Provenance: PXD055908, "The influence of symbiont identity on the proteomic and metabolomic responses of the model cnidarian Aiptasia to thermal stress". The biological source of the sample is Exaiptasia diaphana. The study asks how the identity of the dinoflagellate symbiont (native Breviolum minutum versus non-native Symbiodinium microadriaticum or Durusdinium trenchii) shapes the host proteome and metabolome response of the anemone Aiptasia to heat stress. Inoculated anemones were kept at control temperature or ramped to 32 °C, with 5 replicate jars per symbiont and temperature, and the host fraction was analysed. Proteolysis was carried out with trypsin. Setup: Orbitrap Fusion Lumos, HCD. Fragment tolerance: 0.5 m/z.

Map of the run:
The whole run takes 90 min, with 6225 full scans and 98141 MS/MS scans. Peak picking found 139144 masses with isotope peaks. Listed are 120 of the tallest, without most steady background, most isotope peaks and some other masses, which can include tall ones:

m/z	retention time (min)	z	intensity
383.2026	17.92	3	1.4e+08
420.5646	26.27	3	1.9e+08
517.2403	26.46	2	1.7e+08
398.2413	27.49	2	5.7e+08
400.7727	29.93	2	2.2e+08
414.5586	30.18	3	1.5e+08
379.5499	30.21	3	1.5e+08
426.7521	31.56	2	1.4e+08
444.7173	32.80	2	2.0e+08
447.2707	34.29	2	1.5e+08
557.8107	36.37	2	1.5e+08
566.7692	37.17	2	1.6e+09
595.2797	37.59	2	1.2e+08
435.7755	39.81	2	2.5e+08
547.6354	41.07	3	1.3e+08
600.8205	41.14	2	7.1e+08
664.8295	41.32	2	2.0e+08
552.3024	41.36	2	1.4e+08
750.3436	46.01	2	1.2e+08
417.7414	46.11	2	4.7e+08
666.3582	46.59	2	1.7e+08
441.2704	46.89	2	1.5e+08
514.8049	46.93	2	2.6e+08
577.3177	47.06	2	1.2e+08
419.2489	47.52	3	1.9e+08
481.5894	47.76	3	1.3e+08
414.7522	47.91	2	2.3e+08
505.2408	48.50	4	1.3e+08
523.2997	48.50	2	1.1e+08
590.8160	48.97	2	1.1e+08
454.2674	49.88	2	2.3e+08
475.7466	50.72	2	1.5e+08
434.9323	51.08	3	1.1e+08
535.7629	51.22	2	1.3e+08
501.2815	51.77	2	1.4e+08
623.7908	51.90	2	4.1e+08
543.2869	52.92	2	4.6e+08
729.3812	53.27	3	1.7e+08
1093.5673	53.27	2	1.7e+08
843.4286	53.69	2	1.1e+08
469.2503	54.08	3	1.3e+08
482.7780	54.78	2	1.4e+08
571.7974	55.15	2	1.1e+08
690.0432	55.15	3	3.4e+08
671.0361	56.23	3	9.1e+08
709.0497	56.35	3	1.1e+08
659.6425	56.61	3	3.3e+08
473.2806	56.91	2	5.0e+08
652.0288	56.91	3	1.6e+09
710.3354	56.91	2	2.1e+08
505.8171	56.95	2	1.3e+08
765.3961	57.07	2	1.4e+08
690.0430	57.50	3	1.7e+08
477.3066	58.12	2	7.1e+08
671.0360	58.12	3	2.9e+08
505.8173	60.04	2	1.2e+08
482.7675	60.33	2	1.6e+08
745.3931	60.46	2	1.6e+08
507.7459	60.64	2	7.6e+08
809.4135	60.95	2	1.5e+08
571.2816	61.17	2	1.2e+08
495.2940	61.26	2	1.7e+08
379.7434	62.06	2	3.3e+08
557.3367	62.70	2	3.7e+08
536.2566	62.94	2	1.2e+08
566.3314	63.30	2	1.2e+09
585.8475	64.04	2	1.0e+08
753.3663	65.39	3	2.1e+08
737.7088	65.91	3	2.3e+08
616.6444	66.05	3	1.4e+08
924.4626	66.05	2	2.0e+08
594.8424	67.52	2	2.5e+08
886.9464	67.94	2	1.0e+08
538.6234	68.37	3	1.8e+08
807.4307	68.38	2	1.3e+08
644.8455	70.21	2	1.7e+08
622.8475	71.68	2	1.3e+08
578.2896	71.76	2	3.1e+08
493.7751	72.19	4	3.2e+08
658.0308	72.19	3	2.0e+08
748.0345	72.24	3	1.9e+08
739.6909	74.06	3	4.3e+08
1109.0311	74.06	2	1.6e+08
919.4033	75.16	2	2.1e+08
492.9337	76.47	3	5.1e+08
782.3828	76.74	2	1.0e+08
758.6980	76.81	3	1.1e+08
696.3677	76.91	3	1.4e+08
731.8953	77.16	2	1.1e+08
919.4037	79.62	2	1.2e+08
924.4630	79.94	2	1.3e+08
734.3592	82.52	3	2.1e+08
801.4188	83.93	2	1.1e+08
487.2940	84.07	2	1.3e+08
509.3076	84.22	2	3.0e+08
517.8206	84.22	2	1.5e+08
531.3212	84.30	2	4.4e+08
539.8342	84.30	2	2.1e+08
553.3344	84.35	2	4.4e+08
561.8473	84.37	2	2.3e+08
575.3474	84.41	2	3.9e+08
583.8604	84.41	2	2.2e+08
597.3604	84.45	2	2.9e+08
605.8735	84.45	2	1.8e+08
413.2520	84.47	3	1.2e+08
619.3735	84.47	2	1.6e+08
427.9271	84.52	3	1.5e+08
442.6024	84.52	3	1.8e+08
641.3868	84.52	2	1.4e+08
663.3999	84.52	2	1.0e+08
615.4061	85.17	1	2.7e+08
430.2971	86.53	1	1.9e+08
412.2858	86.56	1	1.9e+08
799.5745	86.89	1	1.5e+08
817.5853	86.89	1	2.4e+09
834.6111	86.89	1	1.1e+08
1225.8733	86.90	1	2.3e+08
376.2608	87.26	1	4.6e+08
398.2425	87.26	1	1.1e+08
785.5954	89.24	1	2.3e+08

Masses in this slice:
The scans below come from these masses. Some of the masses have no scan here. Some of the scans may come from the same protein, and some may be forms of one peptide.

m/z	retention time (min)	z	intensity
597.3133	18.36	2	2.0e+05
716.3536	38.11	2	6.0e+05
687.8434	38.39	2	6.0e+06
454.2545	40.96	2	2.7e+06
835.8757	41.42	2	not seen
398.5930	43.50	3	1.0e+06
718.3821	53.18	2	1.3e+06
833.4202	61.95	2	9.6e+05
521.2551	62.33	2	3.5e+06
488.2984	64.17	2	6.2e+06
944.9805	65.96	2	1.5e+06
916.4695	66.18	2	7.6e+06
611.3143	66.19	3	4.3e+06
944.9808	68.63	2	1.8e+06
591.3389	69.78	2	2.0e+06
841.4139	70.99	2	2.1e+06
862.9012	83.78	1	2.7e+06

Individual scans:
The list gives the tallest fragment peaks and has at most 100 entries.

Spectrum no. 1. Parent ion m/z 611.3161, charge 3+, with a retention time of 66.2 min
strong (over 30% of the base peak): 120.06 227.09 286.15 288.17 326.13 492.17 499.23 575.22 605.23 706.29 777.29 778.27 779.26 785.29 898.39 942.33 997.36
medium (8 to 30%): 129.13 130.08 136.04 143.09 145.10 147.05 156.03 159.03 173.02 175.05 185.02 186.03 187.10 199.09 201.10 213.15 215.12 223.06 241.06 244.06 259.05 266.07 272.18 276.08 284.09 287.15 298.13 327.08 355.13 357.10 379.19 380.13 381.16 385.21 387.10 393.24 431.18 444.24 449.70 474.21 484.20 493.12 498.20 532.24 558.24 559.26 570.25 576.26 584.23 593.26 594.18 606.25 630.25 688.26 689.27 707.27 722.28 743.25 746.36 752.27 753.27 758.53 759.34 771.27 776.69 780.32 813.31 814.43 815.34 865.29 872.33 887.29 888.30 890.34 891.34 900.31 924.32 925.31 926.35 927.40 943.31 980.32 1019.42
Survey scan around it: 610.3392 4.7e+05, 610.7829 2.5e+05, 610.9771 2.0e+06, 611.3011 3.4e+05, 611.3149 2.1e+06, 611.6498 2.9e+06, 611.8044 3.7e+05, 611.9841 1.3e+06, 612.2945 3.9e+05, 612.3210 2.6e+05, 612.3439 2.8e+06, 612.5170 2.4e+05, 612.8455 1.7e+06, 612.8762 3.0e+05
Identified fragments: 777.29: y7; 706.29: y6; 499.23: b5; 492.17: y4; 779.26: b16++; 605.23: y5; 286.15: b3; 942.33: b10; 778.27: y7 isotope; 575.22: y10++; 173.02: b2; 890.34: y8; 707.27: y6 isotope; 759.34: y7-H2O; 943.31: b10 isotope; 147.05: y1; 891.34: y8 isotope; 689.27: y6-NH3; 688.26: y6-H2O; 276.08: y2; 493.12: y4 isotope; 1019.42: y9; 570.25: b6; 385.21: b4; 606.25: y5 isotope; 813.31: b9; 387.10: y3-H2O; 259.05: y2-NH3
ID: TALVNAGGEELATLSEEK
Confidence: very strong, 99%

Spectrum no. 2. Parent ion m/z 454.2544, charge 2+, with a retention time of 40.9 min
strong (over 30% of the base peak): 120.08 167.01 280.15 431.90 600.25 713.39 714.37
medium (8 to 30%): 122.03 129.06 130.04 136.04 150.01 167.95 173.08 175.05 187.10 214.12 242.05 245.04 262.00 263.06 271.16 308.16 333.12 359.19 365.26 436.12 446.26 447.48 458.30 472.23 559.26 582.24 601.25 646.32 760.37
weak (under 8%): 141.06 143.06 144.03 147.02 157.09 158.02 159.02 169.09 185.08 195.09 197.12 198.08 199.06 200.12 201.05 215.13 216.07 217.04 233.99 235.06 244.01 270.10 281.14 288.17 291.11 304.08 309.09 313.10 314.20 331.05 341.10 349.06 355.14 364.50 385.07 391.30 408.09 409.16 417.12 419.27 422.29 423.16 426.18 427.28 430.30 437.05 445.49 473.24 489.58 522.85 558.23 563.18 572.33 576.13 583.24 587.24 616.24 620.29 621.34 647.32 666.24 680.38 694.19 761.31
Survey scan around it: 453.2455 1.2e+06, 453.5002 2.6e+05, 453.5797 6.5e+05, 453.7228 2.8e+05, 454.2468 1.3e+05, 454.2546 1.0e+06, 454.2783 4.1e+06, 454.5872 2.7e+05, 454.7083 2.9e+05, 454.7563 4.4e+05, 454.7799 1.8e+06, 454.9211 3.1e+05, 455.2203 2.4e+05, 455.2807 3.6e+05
Identified fragments: 280.15: y5++; 175.05: y1; 446.26: y4; 646.32: y6 or b6; 333.12: y3; 760.37: y7; 262.00: y2 or b2; 559.26: y5; 245.04: b2-NH3 or y2-NH3; 349.06: b3; 157.09: y1-H2O; 331.05: b3-H2O; 558.23: b5-NH3; 761.31: y7 isotope
ID: FNSILASR
Confidence: very strong, 98%

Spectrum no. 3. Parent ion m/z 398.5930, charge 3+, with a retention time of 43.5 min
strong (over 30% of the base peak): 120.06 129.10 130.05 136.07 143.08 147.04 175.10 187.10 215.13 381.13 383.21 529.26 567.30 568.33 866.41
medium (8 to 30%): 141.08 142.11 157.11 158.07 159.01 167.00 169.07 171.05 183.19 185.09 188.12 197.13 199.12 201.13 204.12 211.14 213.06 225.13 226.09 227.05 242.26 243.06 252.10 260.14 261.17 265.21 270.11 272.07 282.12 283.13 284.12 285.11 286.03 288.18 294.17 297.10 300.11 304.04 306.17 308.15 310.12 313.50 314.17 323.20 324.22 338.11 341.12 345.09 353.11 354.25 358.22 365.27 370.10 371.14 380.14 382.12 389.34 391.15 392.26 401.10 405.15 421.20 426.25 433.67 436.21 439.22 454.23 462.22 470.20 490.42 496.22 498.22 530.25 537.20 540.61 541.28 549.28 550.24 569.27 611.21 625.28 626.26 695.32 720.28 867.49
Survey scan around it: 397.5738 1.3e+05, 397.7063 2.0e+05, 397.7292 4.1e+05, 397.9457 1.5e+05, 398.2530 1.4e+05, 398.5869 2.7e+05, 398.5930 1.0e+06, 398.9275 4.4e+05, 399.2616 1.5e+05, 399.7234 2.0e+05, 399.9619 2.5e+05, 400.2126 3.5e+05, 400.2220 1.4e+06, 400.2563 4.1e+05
Identified fragments: 129.10: y1-H2O; 187.10: a2; 567.30: y5; 147.04: y1; 866.41: y8; 215.13: b2; 568.33: y5 isotope; 490.42: y9++; 260.14: y2; 470.20: y4; 867.49: y8 isotope; 314.17: b6++; 310.12: b3-H2O
ID: ITLGNKPPLIK
Confidence: very strong, 99%

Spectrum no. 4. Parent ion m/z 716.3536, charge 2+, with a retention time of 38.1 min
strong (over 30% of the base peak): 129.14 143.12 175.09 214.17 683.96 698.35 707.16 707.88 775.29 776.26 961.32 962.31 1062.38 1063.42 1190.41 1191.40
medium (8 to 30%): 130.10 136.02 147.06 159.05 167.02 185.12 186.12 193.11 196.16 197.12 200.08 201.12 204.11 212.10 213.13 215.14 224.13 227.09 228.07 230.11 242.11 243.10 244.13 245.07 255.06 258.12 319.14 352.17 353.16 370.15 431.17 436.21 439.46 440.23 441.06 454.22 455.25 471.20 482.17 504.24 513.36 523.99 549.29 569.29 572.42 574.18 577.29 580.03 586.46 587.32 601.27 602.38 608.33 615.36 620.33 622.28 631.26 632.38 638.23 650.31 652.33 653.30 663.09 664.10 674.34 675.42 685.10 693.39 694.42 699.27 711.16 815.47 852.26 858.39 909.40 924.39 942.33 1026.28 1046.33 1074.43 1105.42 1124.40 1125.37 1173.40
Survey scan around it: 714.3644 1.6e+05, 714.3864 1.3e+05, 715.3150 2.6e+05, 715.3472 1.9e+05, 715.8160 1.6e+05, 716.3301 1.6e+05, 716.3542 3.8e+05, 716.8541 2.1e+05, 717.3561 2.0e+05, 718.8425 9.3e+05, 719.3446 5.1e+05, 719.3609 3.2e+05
Identified fragments: 775.29: y7; 961.32: y8; 1062.38: y9; 214.17: a2; 1190.41: y10; 707.16: precursor-H2O++; 776.26: y7 isotope; 175.09: y1; 962.31: y8 isotope; 1063.42: y9 isotope; 1191.40: y10 isotope; 159.05: immonium W; 353.16: b3-NH3; 242.11: b2; 224.13: b2-H2O; 631.26: y5; 652.33: y11++; 454.22: b4-NH3; 352.17: b3-H2O; 471.20: b4; 370.15: b3; 858.39: b8; 1173.40: y10-NH3; 574.18: y4
ID: QIQTWGSGNE[Carbamidomethyl]VR
Confidence: moderate, 70%
Close rivals: none of these [very weak, 30%]

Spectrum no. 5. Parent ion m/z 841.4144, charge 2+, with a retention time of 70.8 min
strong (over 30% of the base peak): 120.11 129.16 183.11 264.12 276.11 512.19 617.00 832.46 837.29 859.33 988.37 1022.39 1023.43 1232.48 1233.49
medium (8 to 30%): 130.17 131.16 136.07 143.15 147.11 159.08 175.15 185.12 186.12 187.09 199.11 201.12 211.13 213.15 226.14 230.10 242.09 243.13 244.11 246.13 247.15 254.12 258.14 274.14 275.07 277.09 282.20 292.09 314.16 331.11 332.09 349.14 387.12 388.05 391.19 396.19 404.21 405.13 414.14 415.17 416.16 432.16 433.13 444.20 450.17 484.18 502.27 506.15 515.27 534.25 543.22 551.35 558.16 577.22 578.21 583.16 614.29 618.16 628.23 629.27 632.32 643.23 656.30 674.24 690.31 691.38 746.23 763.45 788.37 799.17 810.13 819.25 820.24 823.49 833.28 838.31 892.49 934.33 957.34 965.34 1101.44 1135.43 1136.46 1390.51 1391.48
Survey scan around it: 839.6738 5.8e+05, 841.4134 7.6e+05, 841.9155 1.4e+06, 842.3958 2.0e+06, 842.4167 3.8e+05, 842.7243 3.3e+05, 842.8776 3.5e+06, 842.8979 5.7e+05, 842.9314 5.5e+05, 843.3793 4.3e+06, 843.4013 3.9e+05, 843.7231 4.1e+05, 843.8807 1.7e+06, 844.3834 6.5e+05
Identified fragments: 1232.48: y11; 1022.39: y9; 276.11: y2; 1233.49: y11 isotope; 832.46: precursor-H2O++; 1023.43: y9 isotope; 837.29: y7; 120.11: immonium F; 264.12: a2; 512.19: y9++; 617.00: y11++; 136.07: immonium Y; 175.15: y1; 577.22: y5; 433.13: b4-NH3; 690.31: y6; 391.19: y3; 1135.43: y10; 292.09: b2; 965.34: y8; 1390.51: y13; 838.31: y7 isotope; 274.14: b2-H2O; 432.16: b4-H2O; 349.14: b3; 332.09: b3-NH3; 643.23: b6-NH3; 1136.46: y10 isotope; 450.17: b4; 1391.48: y13 isotope; 578.21: y5 isotope; 506.15: y4; 258.14: y2-H2O; 691.38: y6 isotope; 331.11: b3-H2O; 632.32: a6
ID: QYGTPLGQFIADDTR
Confidence: very strong, 99%

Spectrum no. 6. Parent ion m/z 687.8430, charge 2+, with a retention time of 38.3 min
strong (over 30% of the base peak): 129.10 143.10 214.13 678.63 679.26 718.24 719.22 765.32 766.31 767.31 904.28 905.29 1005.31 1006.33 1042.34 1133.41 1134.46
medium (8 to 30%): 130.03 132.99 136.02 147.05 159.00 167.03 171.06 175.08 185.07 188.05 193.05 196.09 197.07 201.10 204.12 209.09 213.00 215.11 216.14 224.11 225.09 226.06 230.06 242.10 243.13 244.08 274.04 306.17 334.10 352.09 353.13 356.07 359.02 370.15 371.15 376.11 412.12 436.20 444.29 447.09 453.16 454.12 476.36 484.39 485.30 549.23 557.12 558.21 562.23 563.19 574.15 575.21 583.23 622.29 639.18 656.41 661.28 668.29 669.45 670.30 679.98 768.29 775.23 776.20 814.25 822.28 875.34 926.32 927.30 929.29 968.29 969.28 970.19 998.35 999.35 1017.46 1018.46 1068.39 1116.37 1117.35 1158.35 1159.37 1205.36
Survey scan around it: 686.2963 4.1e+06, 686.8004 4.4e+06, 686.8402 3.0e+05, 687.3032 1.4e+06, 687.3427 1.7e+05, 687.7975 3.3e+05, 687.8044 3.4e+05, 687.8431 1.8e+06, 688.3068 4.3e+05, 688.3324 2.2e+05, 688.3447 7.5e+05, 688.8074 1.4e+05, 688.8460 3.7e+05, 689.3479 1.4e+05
Identified fragments: 718.24: y7; 904.28: y8; 1133.41: y10; 1005.31: y9; 214.13: a2; 1006.33: y9 isotope; 678.63: precursor-H2O++; 905.29: y8 isotope; 1134.46: y10 isotope; 719.22: y7 isotope; 353.13: b3-NH3; 242.10: b2; 175.08: y1; 661.28: y6; 1116.37: y10-NH3; 352.09: b3-H2O; 574.15: y5; 159.00: immonium W; 274.04: y2; 370.15: b3; 454.12: b4-NH3; 224.11: b2-H2O; 1117.35: y10-NH3 isotope; 453.16: b4-H2O; 639.18: b5-H2O; 557.12: y5-NH3
ID: QIQTWGSGNEVR
Confidence: very strong, 99%

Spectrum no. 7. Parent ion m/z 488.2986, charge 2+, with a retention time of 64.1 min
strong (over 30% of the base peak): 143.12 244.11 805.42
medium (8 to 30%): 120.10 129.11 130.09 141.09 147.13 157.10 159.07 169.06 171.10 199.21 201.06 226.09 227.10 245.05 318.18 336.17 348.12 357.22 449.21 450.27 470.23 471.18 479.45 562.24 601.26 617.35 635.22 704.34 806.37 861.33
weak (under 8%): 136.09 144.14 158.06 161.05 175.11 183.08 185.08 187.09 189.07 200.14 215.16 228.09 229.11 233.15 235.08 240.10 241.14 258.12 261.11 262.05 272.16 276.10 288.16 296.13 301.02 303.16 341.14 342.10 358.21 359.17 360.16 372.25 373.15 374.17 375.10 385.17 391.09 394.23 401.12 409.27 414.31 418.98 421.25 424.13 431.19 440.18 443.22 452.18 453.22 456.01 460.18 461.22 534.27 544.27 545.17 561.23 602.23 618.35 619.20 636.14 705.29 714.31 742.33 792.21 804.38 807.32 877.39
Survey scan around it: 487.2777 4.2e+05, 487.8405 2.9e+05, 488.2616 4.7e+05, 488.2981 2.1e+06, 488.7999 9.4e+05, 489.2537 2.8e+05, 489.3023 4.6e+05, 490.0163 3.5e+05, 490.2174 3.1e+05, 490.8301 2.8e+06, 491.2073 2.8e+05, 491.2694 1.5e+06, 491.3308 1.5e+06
Identified fragments: 143.12: a2; 244.11: y2 or a3; 805.42: y7; 171.10: b2; 806.37: y7 isotope; 120.10: immonium F; 470.23: y4; 129.11: y1-H2O; 357.22: y3; 704.34: y6; 617.35: y5; 226.09: y2-H2O; 147.13: y1; 479.45: precursor-H2O++; 601.26: b6-H2O; 705.29: y6 isotope; 272.16: b3; 341.14: b4-H2O; 359.17: b4; 453.22: y4-NH3; 358.21: y3 isotope
ID: GITSFIIPK
Confidence: very strong, 99%

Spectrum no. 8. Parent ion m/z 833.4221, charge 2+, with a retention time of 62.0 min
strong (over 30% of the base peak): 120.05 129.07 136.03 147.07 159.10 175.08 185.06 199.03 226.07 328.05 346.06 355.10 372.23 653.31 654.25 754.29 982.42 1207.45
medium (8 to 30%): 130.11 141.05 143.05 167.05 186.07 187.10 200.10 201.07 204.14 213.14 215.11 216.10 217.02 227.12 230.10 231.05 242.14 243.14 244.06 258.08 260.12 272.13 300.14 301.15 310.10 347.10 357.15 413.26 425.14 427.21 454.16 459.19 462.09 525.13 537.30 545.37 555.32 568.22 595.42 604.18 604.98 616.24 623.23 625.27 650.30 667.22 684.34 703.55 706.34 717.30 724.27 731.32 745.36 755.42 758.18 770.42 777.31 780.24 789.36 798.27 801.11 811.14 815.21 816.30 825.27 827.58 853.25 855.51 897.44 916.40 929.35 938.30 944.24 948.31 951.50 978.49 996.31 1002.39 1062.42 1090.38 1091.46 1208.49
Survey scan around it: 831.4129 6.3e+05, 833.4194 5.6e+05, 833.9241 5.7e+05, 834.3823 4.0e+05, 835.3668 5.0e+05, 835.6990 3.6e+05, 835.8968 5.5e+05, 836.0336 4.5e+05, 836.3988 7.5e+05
Identified fragments: 653.31: y7; 129.07: y1-H2O; 1207.45: y12 or b11; 754.29: y8; 654.25: y7 isotope; 346.06: b3; 147.07: y1; 372.23: y4; 199.03: b2-H2O; 328.05: b3-H2O; 982.42: y10; 427.21: y9++; 204.14: y2; 258.08: y3-NH3; 755.42: y8 isotope; 459.19: b4 or y5; 667.22: b6-NH3; 684.34: b6; 853.25: y9; 996.31: b9-NH3
ID: [Acetyl]-SSELPQEVTPPSPAGK
Confidence: very strong, 99%

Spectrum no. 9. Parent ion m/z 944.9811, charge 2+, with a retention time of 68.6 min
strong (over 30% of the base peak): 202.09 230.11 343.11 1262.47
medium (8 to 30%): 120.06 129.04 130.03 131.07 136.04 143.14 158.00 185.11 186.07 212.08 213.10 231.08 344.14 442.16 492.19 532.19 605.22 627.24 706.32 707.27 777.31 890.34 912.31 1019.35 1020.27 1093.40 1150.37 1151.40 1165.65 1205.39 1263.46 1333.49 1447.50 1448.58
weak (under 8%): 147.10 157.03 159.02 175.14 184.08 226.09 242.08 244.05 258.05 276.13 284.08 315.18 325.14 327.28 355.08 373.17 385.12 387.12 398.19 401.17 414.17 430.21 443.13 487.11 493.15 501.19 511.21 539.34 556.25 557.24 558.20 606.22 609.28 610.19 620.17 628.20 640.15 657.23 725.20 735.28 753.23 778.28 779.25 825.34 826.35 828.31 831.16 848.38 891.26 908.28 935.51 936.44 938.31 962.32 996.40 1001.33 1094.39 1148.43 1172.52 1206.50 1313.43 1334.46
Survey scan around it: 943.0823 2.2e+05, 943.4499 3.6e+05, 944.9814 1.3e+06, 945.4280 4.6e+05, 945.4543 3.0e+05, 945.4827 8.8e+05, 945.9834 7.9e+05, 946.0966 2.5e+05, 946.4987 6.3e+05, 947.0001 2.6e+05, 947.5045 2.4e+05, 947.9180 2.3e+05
Compared with scan 1, this peptide measures about 57.02 Da heavier. Shared peaks include scan 1's y1, y2, y4, y5, y6, y7, y8 and y9. Moved by the same mass: scan 1's b2 to 230.11, b3 to 343.11, b4 to 442.16, b5 to 556.25, b6 to 627.24.
Identified fragments: 230.11: b2; 343.11: b3; 202.09: a2; 1262.47: y12; 706.32: y6; 492.19: y4; 627.24: b6; 777.31: y7; 1447.50: y14; 1263.46: y12 isotope; 442.16: b4; 129.04: y1-H2O; 1205.39: y11; 605.22: y5; 1019.35: y9; 890.34: y8; 1333.49: y13; 212.08: b2-H2O; 131.07: a1; 707.27: y6 isotope; 1448.58: y14 isotope; 1165.65: b12-H2O; 1020.27: y9 isotope; 778.28: y7 isotope; 1148.43: y10; 276.13: y2; 147.10: y1; 1334.46: y13 isotope; 493.15: y4 isotope; 315.18: a3; 891.26: y8 isotope; 556.25: b5; 628.20: b6 isotope; 606.22: y5 isotope; 258.05: y2-H2O; 1206.50: y11 isotope; 387.12: y3-H2O; 414.17: a4; 610.19: b6-NH3; 1001.33: y9-H2O; 539.34: b5-NH3; 609.28: b6-H2O; 325.14: b3-H2O
ID: [Carbamidomethyl]-TALVNAGGEELATLSEEK
Confidence: strong, 85%
Close rivals: none of these [very weak, 15%]

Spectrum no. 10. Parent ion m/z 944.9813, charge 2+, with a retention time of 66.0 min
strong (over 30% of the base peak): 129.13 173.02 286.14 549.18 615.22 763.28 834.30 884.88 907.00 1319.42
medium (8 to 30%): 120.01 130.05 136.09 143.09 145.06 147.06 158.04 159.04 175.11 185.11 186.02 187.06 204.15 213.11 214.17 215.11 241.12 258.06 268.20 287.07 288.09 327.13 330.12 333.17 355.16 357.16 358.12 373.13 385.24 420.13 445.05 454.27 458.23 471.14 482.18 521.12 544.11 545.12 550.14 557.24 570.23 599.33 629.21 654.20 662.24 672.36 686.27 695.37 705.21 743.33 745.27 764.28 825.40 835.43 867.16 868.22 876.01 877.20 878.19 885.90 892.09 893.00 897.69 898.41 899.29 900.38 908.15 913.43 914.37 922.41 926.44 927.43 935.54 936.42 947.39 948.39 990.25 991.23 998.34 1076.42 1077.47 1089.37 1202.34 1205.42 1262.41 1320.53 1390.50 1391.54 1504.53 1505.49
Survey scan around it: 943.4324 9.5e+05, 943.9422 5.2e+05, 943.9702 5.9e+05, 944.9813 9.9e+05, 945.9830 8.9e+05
Identified fragments: 286.14: b3; 173.02: b2; 1319.42: y12; 549.18: y4; 763.28: y6; 834.30: y7; 129.13: y1-H2O; 445.05: y3-NH3; 947.39: y8; 662.24: y5; 1076.42: y9; 1320.53: y12 isotope; 835.43: y7 isotope; 764.28: y6 isotope; 1262.41: y11; 145.06: a2; 1390.50: y13; 385.24: b4; 482.18: b5-NH3; 1504.53: y14; 357.16: a4; 570.23: b6; 550.14: y4 isotope; 1505.49: y14 isotope; 258.06: a3; 333.17: y2; 471.14: a5; 948.39: y8 isotope; 1391.54: y13 isotope; 745.27: y6-H2O; 1205.42: y10; 147.06: y1; 1077.47: y9 isotope; 599.33: a7
ID: TALVNAGGEELATLSEE[Carbamidomethyl]K
Confidence: weak, 45%
Close rivals: TALVNAGGEELATLSE[Carbamidomethyl]EK [very weak, 25%]; none of these [very weak, 30%]
The peaks do not settle the modification site.

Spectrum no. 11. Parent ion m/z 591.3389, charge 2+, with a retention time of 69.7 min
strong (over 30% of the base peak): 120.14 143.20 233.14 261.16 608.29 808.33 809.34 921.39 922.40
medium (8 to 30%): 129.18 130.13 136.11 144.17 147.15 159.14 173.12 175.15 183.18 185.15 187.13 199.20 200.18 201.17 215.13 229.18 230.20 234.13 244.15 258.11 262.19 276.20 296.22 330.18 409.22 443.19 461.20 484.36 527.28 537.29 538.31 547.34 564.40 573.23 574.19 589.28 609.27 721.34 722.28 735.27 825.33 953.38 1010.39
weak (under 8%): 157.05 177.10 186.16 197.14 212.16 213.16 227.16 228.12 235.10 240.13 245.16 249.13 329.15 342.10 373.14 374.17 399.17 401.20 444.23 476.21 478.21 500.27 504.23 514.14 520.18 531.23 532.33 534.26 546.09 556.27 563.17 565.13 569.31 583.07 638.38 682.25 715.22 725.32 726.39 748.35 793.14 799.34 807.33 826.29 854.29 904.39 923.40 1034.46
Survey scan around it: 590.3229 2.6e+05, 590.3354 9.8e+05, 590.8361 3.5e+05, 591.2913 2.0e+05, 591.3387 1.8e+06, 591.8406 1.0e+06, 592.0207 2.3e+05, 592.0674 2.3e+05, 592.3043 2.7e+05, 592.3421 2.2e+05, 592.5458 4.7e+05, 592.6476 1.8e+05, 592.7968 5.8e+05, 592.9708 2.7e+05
Identified fragments: 808.33: y7; 921.39: y8; 233.14: a2; 261.16: b2; 608.29: y5; 922.40: y8 isotope; 809.34: y7 isotope; 721.34: y6; 136.11: immonium Y; 175.15: y1; 537.29: y4; 609.27: y5 isotope; 443.19: b4-H2O; 722.28: y6 isotope; 461.20: b4; 409.22: y3; 157.05: y1-H2O; 374.17: b3; 520.18: y4-NH3; 556.27: b5-H2O; 904.39: y8-NH3
ID: FLISLAQAYR
Confidence: very strong, 99%

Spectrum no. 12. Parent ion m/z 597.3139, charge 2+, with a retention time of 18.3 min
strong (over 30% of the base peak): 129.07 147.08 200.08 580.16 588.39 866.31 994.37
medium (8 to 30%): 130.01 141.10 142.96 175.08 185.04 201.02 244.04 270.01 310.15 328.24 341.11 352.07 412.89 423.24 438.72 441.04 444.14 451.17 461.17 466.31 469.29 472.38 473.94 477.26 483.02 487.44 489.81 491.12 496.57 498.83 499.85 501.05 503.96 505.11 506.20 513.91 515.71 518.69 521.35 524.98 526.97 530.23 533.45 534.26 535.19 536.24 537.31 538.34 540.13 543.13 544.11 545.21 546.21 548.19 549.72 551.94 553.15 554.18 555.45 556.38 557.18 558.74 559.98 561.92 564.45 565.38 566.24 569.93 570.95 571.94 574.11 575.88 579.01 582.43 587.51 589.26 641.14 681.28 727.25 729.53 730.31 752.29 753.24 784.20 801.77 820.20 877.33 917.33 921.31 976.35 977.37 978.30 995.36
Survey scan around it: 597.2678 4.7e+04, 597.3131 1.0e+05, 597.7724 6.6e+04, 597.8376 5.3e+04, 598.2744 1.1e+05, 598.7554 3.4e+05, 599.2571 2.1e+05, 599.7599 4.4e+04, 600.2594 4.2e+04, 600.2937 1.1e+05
Identified fragments: 129.07: y1-H2O; 994.37: y8; 147.08: y1; 866.31: y7; 588.39: precursor-H2O++; 200.08: b2; 977.37: y8-NH3; 995.36: y8 isotope; 310.15: y2 or b3-H2O; 328.24: b3; 752.29: y6; 535.19: y4-NH3; 423.24: y3; 978.30: y8-NH3 isotope; 681.28: y5; 976.35: y8-H2O
ID: AKQNAEELYK
Confidence: very strong, 99%

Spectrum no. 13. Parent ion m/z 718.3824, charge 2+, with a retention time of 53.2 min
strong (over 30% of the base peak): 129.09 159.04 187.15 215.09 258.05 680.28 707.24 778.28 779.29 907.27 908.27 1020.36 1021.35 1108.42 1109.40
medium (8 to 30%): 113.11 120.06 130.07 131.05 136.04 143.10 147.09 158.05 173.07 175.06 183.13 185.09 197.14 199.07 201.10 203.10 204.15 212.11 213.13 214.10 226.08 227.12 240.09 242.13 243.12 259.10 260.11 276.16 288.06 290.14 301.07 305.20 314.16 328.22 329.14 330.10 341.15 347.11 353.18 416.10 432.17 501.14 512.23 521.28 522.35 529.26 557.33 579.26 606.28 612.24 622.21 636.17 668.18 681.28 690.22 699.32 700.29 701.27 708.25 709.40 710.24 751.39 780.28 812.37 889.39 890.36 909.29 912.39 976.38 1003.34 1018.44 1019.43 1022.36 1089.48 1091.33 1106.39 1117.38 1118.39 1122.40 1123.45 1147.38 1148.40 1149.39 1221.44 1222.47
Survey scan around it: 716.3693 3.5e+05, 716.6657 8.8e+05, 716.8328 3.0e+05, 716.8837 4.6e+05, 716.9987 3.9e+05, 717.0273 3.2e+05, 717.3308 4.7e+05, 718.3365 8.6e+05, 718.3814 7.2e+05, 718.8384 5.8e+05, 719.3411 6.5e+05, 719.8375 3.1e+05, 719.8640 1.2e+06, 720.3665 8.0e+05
Identified fragments: 907.27: y7; 1108.42: y9; 187.15: a2; 908.27: y7 isotope; 215.09: b2; 779.29: y6; 1109.40: y9 isotope; 680.28: y5; 175.06: y1; 780.28: y6 isotope; 889.39: y7-H2O; 1221.44: y10; 579.26: y4; 1222.47: y10 isotope; 681.28: y5 isotope; 120.06: immonium F; 432.17: y3; 529.26: b5; 512.23: b5-NH3; 328.22: b3
ID: TLISNQVTFQER
Confidence: very strong, 99%

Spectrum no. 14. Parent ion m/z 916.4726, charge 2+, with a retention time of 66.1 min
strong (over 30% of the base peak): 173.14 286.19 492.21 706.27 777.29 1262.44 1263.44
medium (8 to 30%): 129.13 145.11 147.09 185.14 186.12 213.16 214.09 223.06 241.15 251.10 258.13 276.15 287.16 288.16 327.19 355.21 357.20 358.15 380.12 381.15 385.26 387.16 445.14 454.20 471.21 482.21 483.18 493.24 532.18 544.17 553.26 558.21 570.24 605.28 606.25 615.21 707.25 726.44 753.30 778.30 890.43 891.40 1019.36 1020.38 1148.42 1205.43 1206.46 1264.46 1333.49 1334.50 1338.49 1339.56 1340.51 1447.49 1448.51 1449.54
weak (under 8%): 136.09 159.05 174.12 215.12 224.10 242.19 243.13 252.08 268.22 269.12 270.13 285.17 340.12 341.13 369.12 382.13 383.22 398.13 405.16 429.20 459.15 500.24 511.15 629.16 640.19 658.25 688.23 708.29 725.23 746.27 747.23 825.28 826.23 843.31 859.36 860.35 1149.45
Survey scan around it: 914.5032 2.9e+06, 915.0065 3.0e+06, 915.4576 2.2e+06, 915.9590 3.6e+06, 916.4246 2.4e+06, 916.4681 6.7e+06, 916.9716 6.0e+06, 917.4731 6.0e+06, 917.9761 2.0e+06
The same neutral mass as scan 1, at another charge and at about the same time. Shared peaks include scan 1's y1, y2, y4, y5, y6, y7, y8 and y9.
Identified fragments: 286.19: b3; 173.14: b2; 1262.44: y12; 706.27: y6; 492.21: y4; 1263.44: y12 isotope; 777.29: y7; 1447.49: y14; 1019.36: y9; 1333.49: y13; 605.28: y5; 1448.51: y14 isotope; 1205.43: y11; 890.43: y8; 145.11: a2; 1334.50: y13 isotope; 707.25: y6 isotope; 357.20: a4; 482.21: b5-NH3; 385.26: b4; 1020.38: y9 isotope; 778.30: y7 isotope; 276.15: y2; 493.24: y4 isotope; 1206.46: y11 isotope; 129.13: y1-H2O; 570.24: b6; 1148.42: y10; 891.40: y8 isotope; 258.13: a3; 553.26: b6-NH3; 147.09: y1; 606.25: y5 isotope; 471.21: a5; 387.16: y3-H2O; 268.22: b3-H2O; 1149.45: y10 isotope; 688.23: y6-H2O; 405.16: y3
ID: TALVNAGGEELATLSEEK
Confidence: very strong, 99%

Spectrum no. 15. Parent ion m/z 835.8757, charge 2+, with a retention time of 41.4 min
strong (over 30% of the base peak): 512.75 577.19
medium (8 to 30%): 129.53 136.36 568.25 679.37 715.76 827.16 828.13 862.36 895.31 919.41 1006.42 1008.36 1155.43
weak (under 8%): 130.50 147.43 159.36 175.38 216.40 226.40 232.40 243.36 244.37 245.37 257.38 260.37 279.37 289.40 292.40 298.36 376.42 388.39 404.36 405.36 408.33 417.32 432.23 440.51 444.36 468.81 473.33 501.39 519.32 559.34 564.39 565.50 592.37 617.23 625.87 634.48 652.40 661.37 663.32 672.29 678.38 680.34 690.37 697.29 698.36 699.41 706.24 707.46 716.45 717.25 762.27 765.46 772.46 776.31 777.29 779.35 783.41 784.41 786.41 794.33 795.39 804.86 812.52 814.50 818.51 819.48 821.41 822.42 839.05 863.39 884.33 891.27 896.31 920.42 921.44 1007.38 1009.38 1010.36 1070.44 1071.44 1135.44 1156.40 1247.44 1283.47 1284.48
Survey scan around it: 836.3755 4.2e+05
Identified fragments: 895.31: y9; 1008.36: y10; 1155.43: y11; 679.37: y7; 896.31: y9 isotope; 1009.38: y10 isotope; 1156.40: y11 isotope; 794.33: y8; 680.34: y7 isotope; 795.39: y8 isotope; 663.32: b5; 1283.47: y12; 1284.48: y12 isotope
ID: VC[Carbamidomethyl]QQFITDSTDSGGR
Confidence: very strong, 99%

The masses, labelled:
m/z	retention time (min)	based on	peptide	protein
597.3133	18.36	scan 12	AKQNAEELYK	Annexin (A0A913XCT2)
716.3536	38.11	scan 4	QIQTWGSGNE[Carbamidomethyl]VR (uncertain)	Lamin (A0A913XHC1), if the peptide is right
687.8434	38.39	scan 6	QIQTWGSGNEVR	Lamin (A0A913XHC1)
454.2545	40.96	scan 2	FNSILASR	Annexin (A0A913XCT2)
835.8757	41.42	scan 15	VC[Carbamidomethyl]QQFITDSTDSGGR	Lamin (A0A913XHC1)
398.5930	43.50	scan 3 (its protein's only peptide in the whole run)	ITLGNKPPLIK	Uncharacterized protein (A0A913X2B3) (rests on one peptide)
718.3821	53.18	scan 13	TLISNQVTFQER	Dynamin GTPase domain-containing protein (A0A913Y8X3)
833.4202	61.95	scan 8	[Acetyl]-SSELPQEVTPPSPAGK	Dynamin GTPase domain-containing protein (A0A913Y8X3)
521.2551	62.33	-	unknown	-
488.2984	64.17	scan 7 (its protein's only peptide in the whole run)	GITSFIIPK	Short/branched chain specific acyl-CoA dehydrogenase, mitochondrial (A0A913XSG1) (rests on one peptide)
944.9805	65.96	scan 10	TALVNAGGEELATLSEE[Carbamidomethyl]K (only a guess)	Lamin (A0A913XHC1), if the peptide is right
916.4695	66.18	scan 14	TALVNAGGEELATLSEEK	Lamin (A0A913XHC1)
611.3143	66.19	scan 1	TALVNAGGEELATLSEEK	Lamin (A0A913XHC1)
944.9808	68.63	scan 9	[Carbamidomethyl]-TALVNAGGEELATLSEEK	Lamin (A0A913XHC1)
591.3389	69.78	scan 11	FLISLAQAYR	Annexin (A0A913XCT2)
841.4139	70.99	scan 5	QYGTPLGQFIADDTR	Annexin (A0A913XCT2)
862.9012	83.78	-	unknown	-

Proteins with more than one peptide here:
- Scans 1, 6, 9, 14 and 15: 3 peptides of Lamin (A0A913XHC1). These scans cover residues 516-560 of its 574 residues. Scans 4 and 10 may belong here too.
- Scans 2, 5, 11 and 12: 4 peptides of Annexin (A0A913XCT2). These scans cover residues 326-335, 346-355, 368-375 and 465-479 of its 494 residues.
- Scans 8 and 13: 2 peptides of Dynamin GTPase domain-containing protein (A0A913Y8X3). These scans cover residues 2-17 and 557-568 of its 721 residues.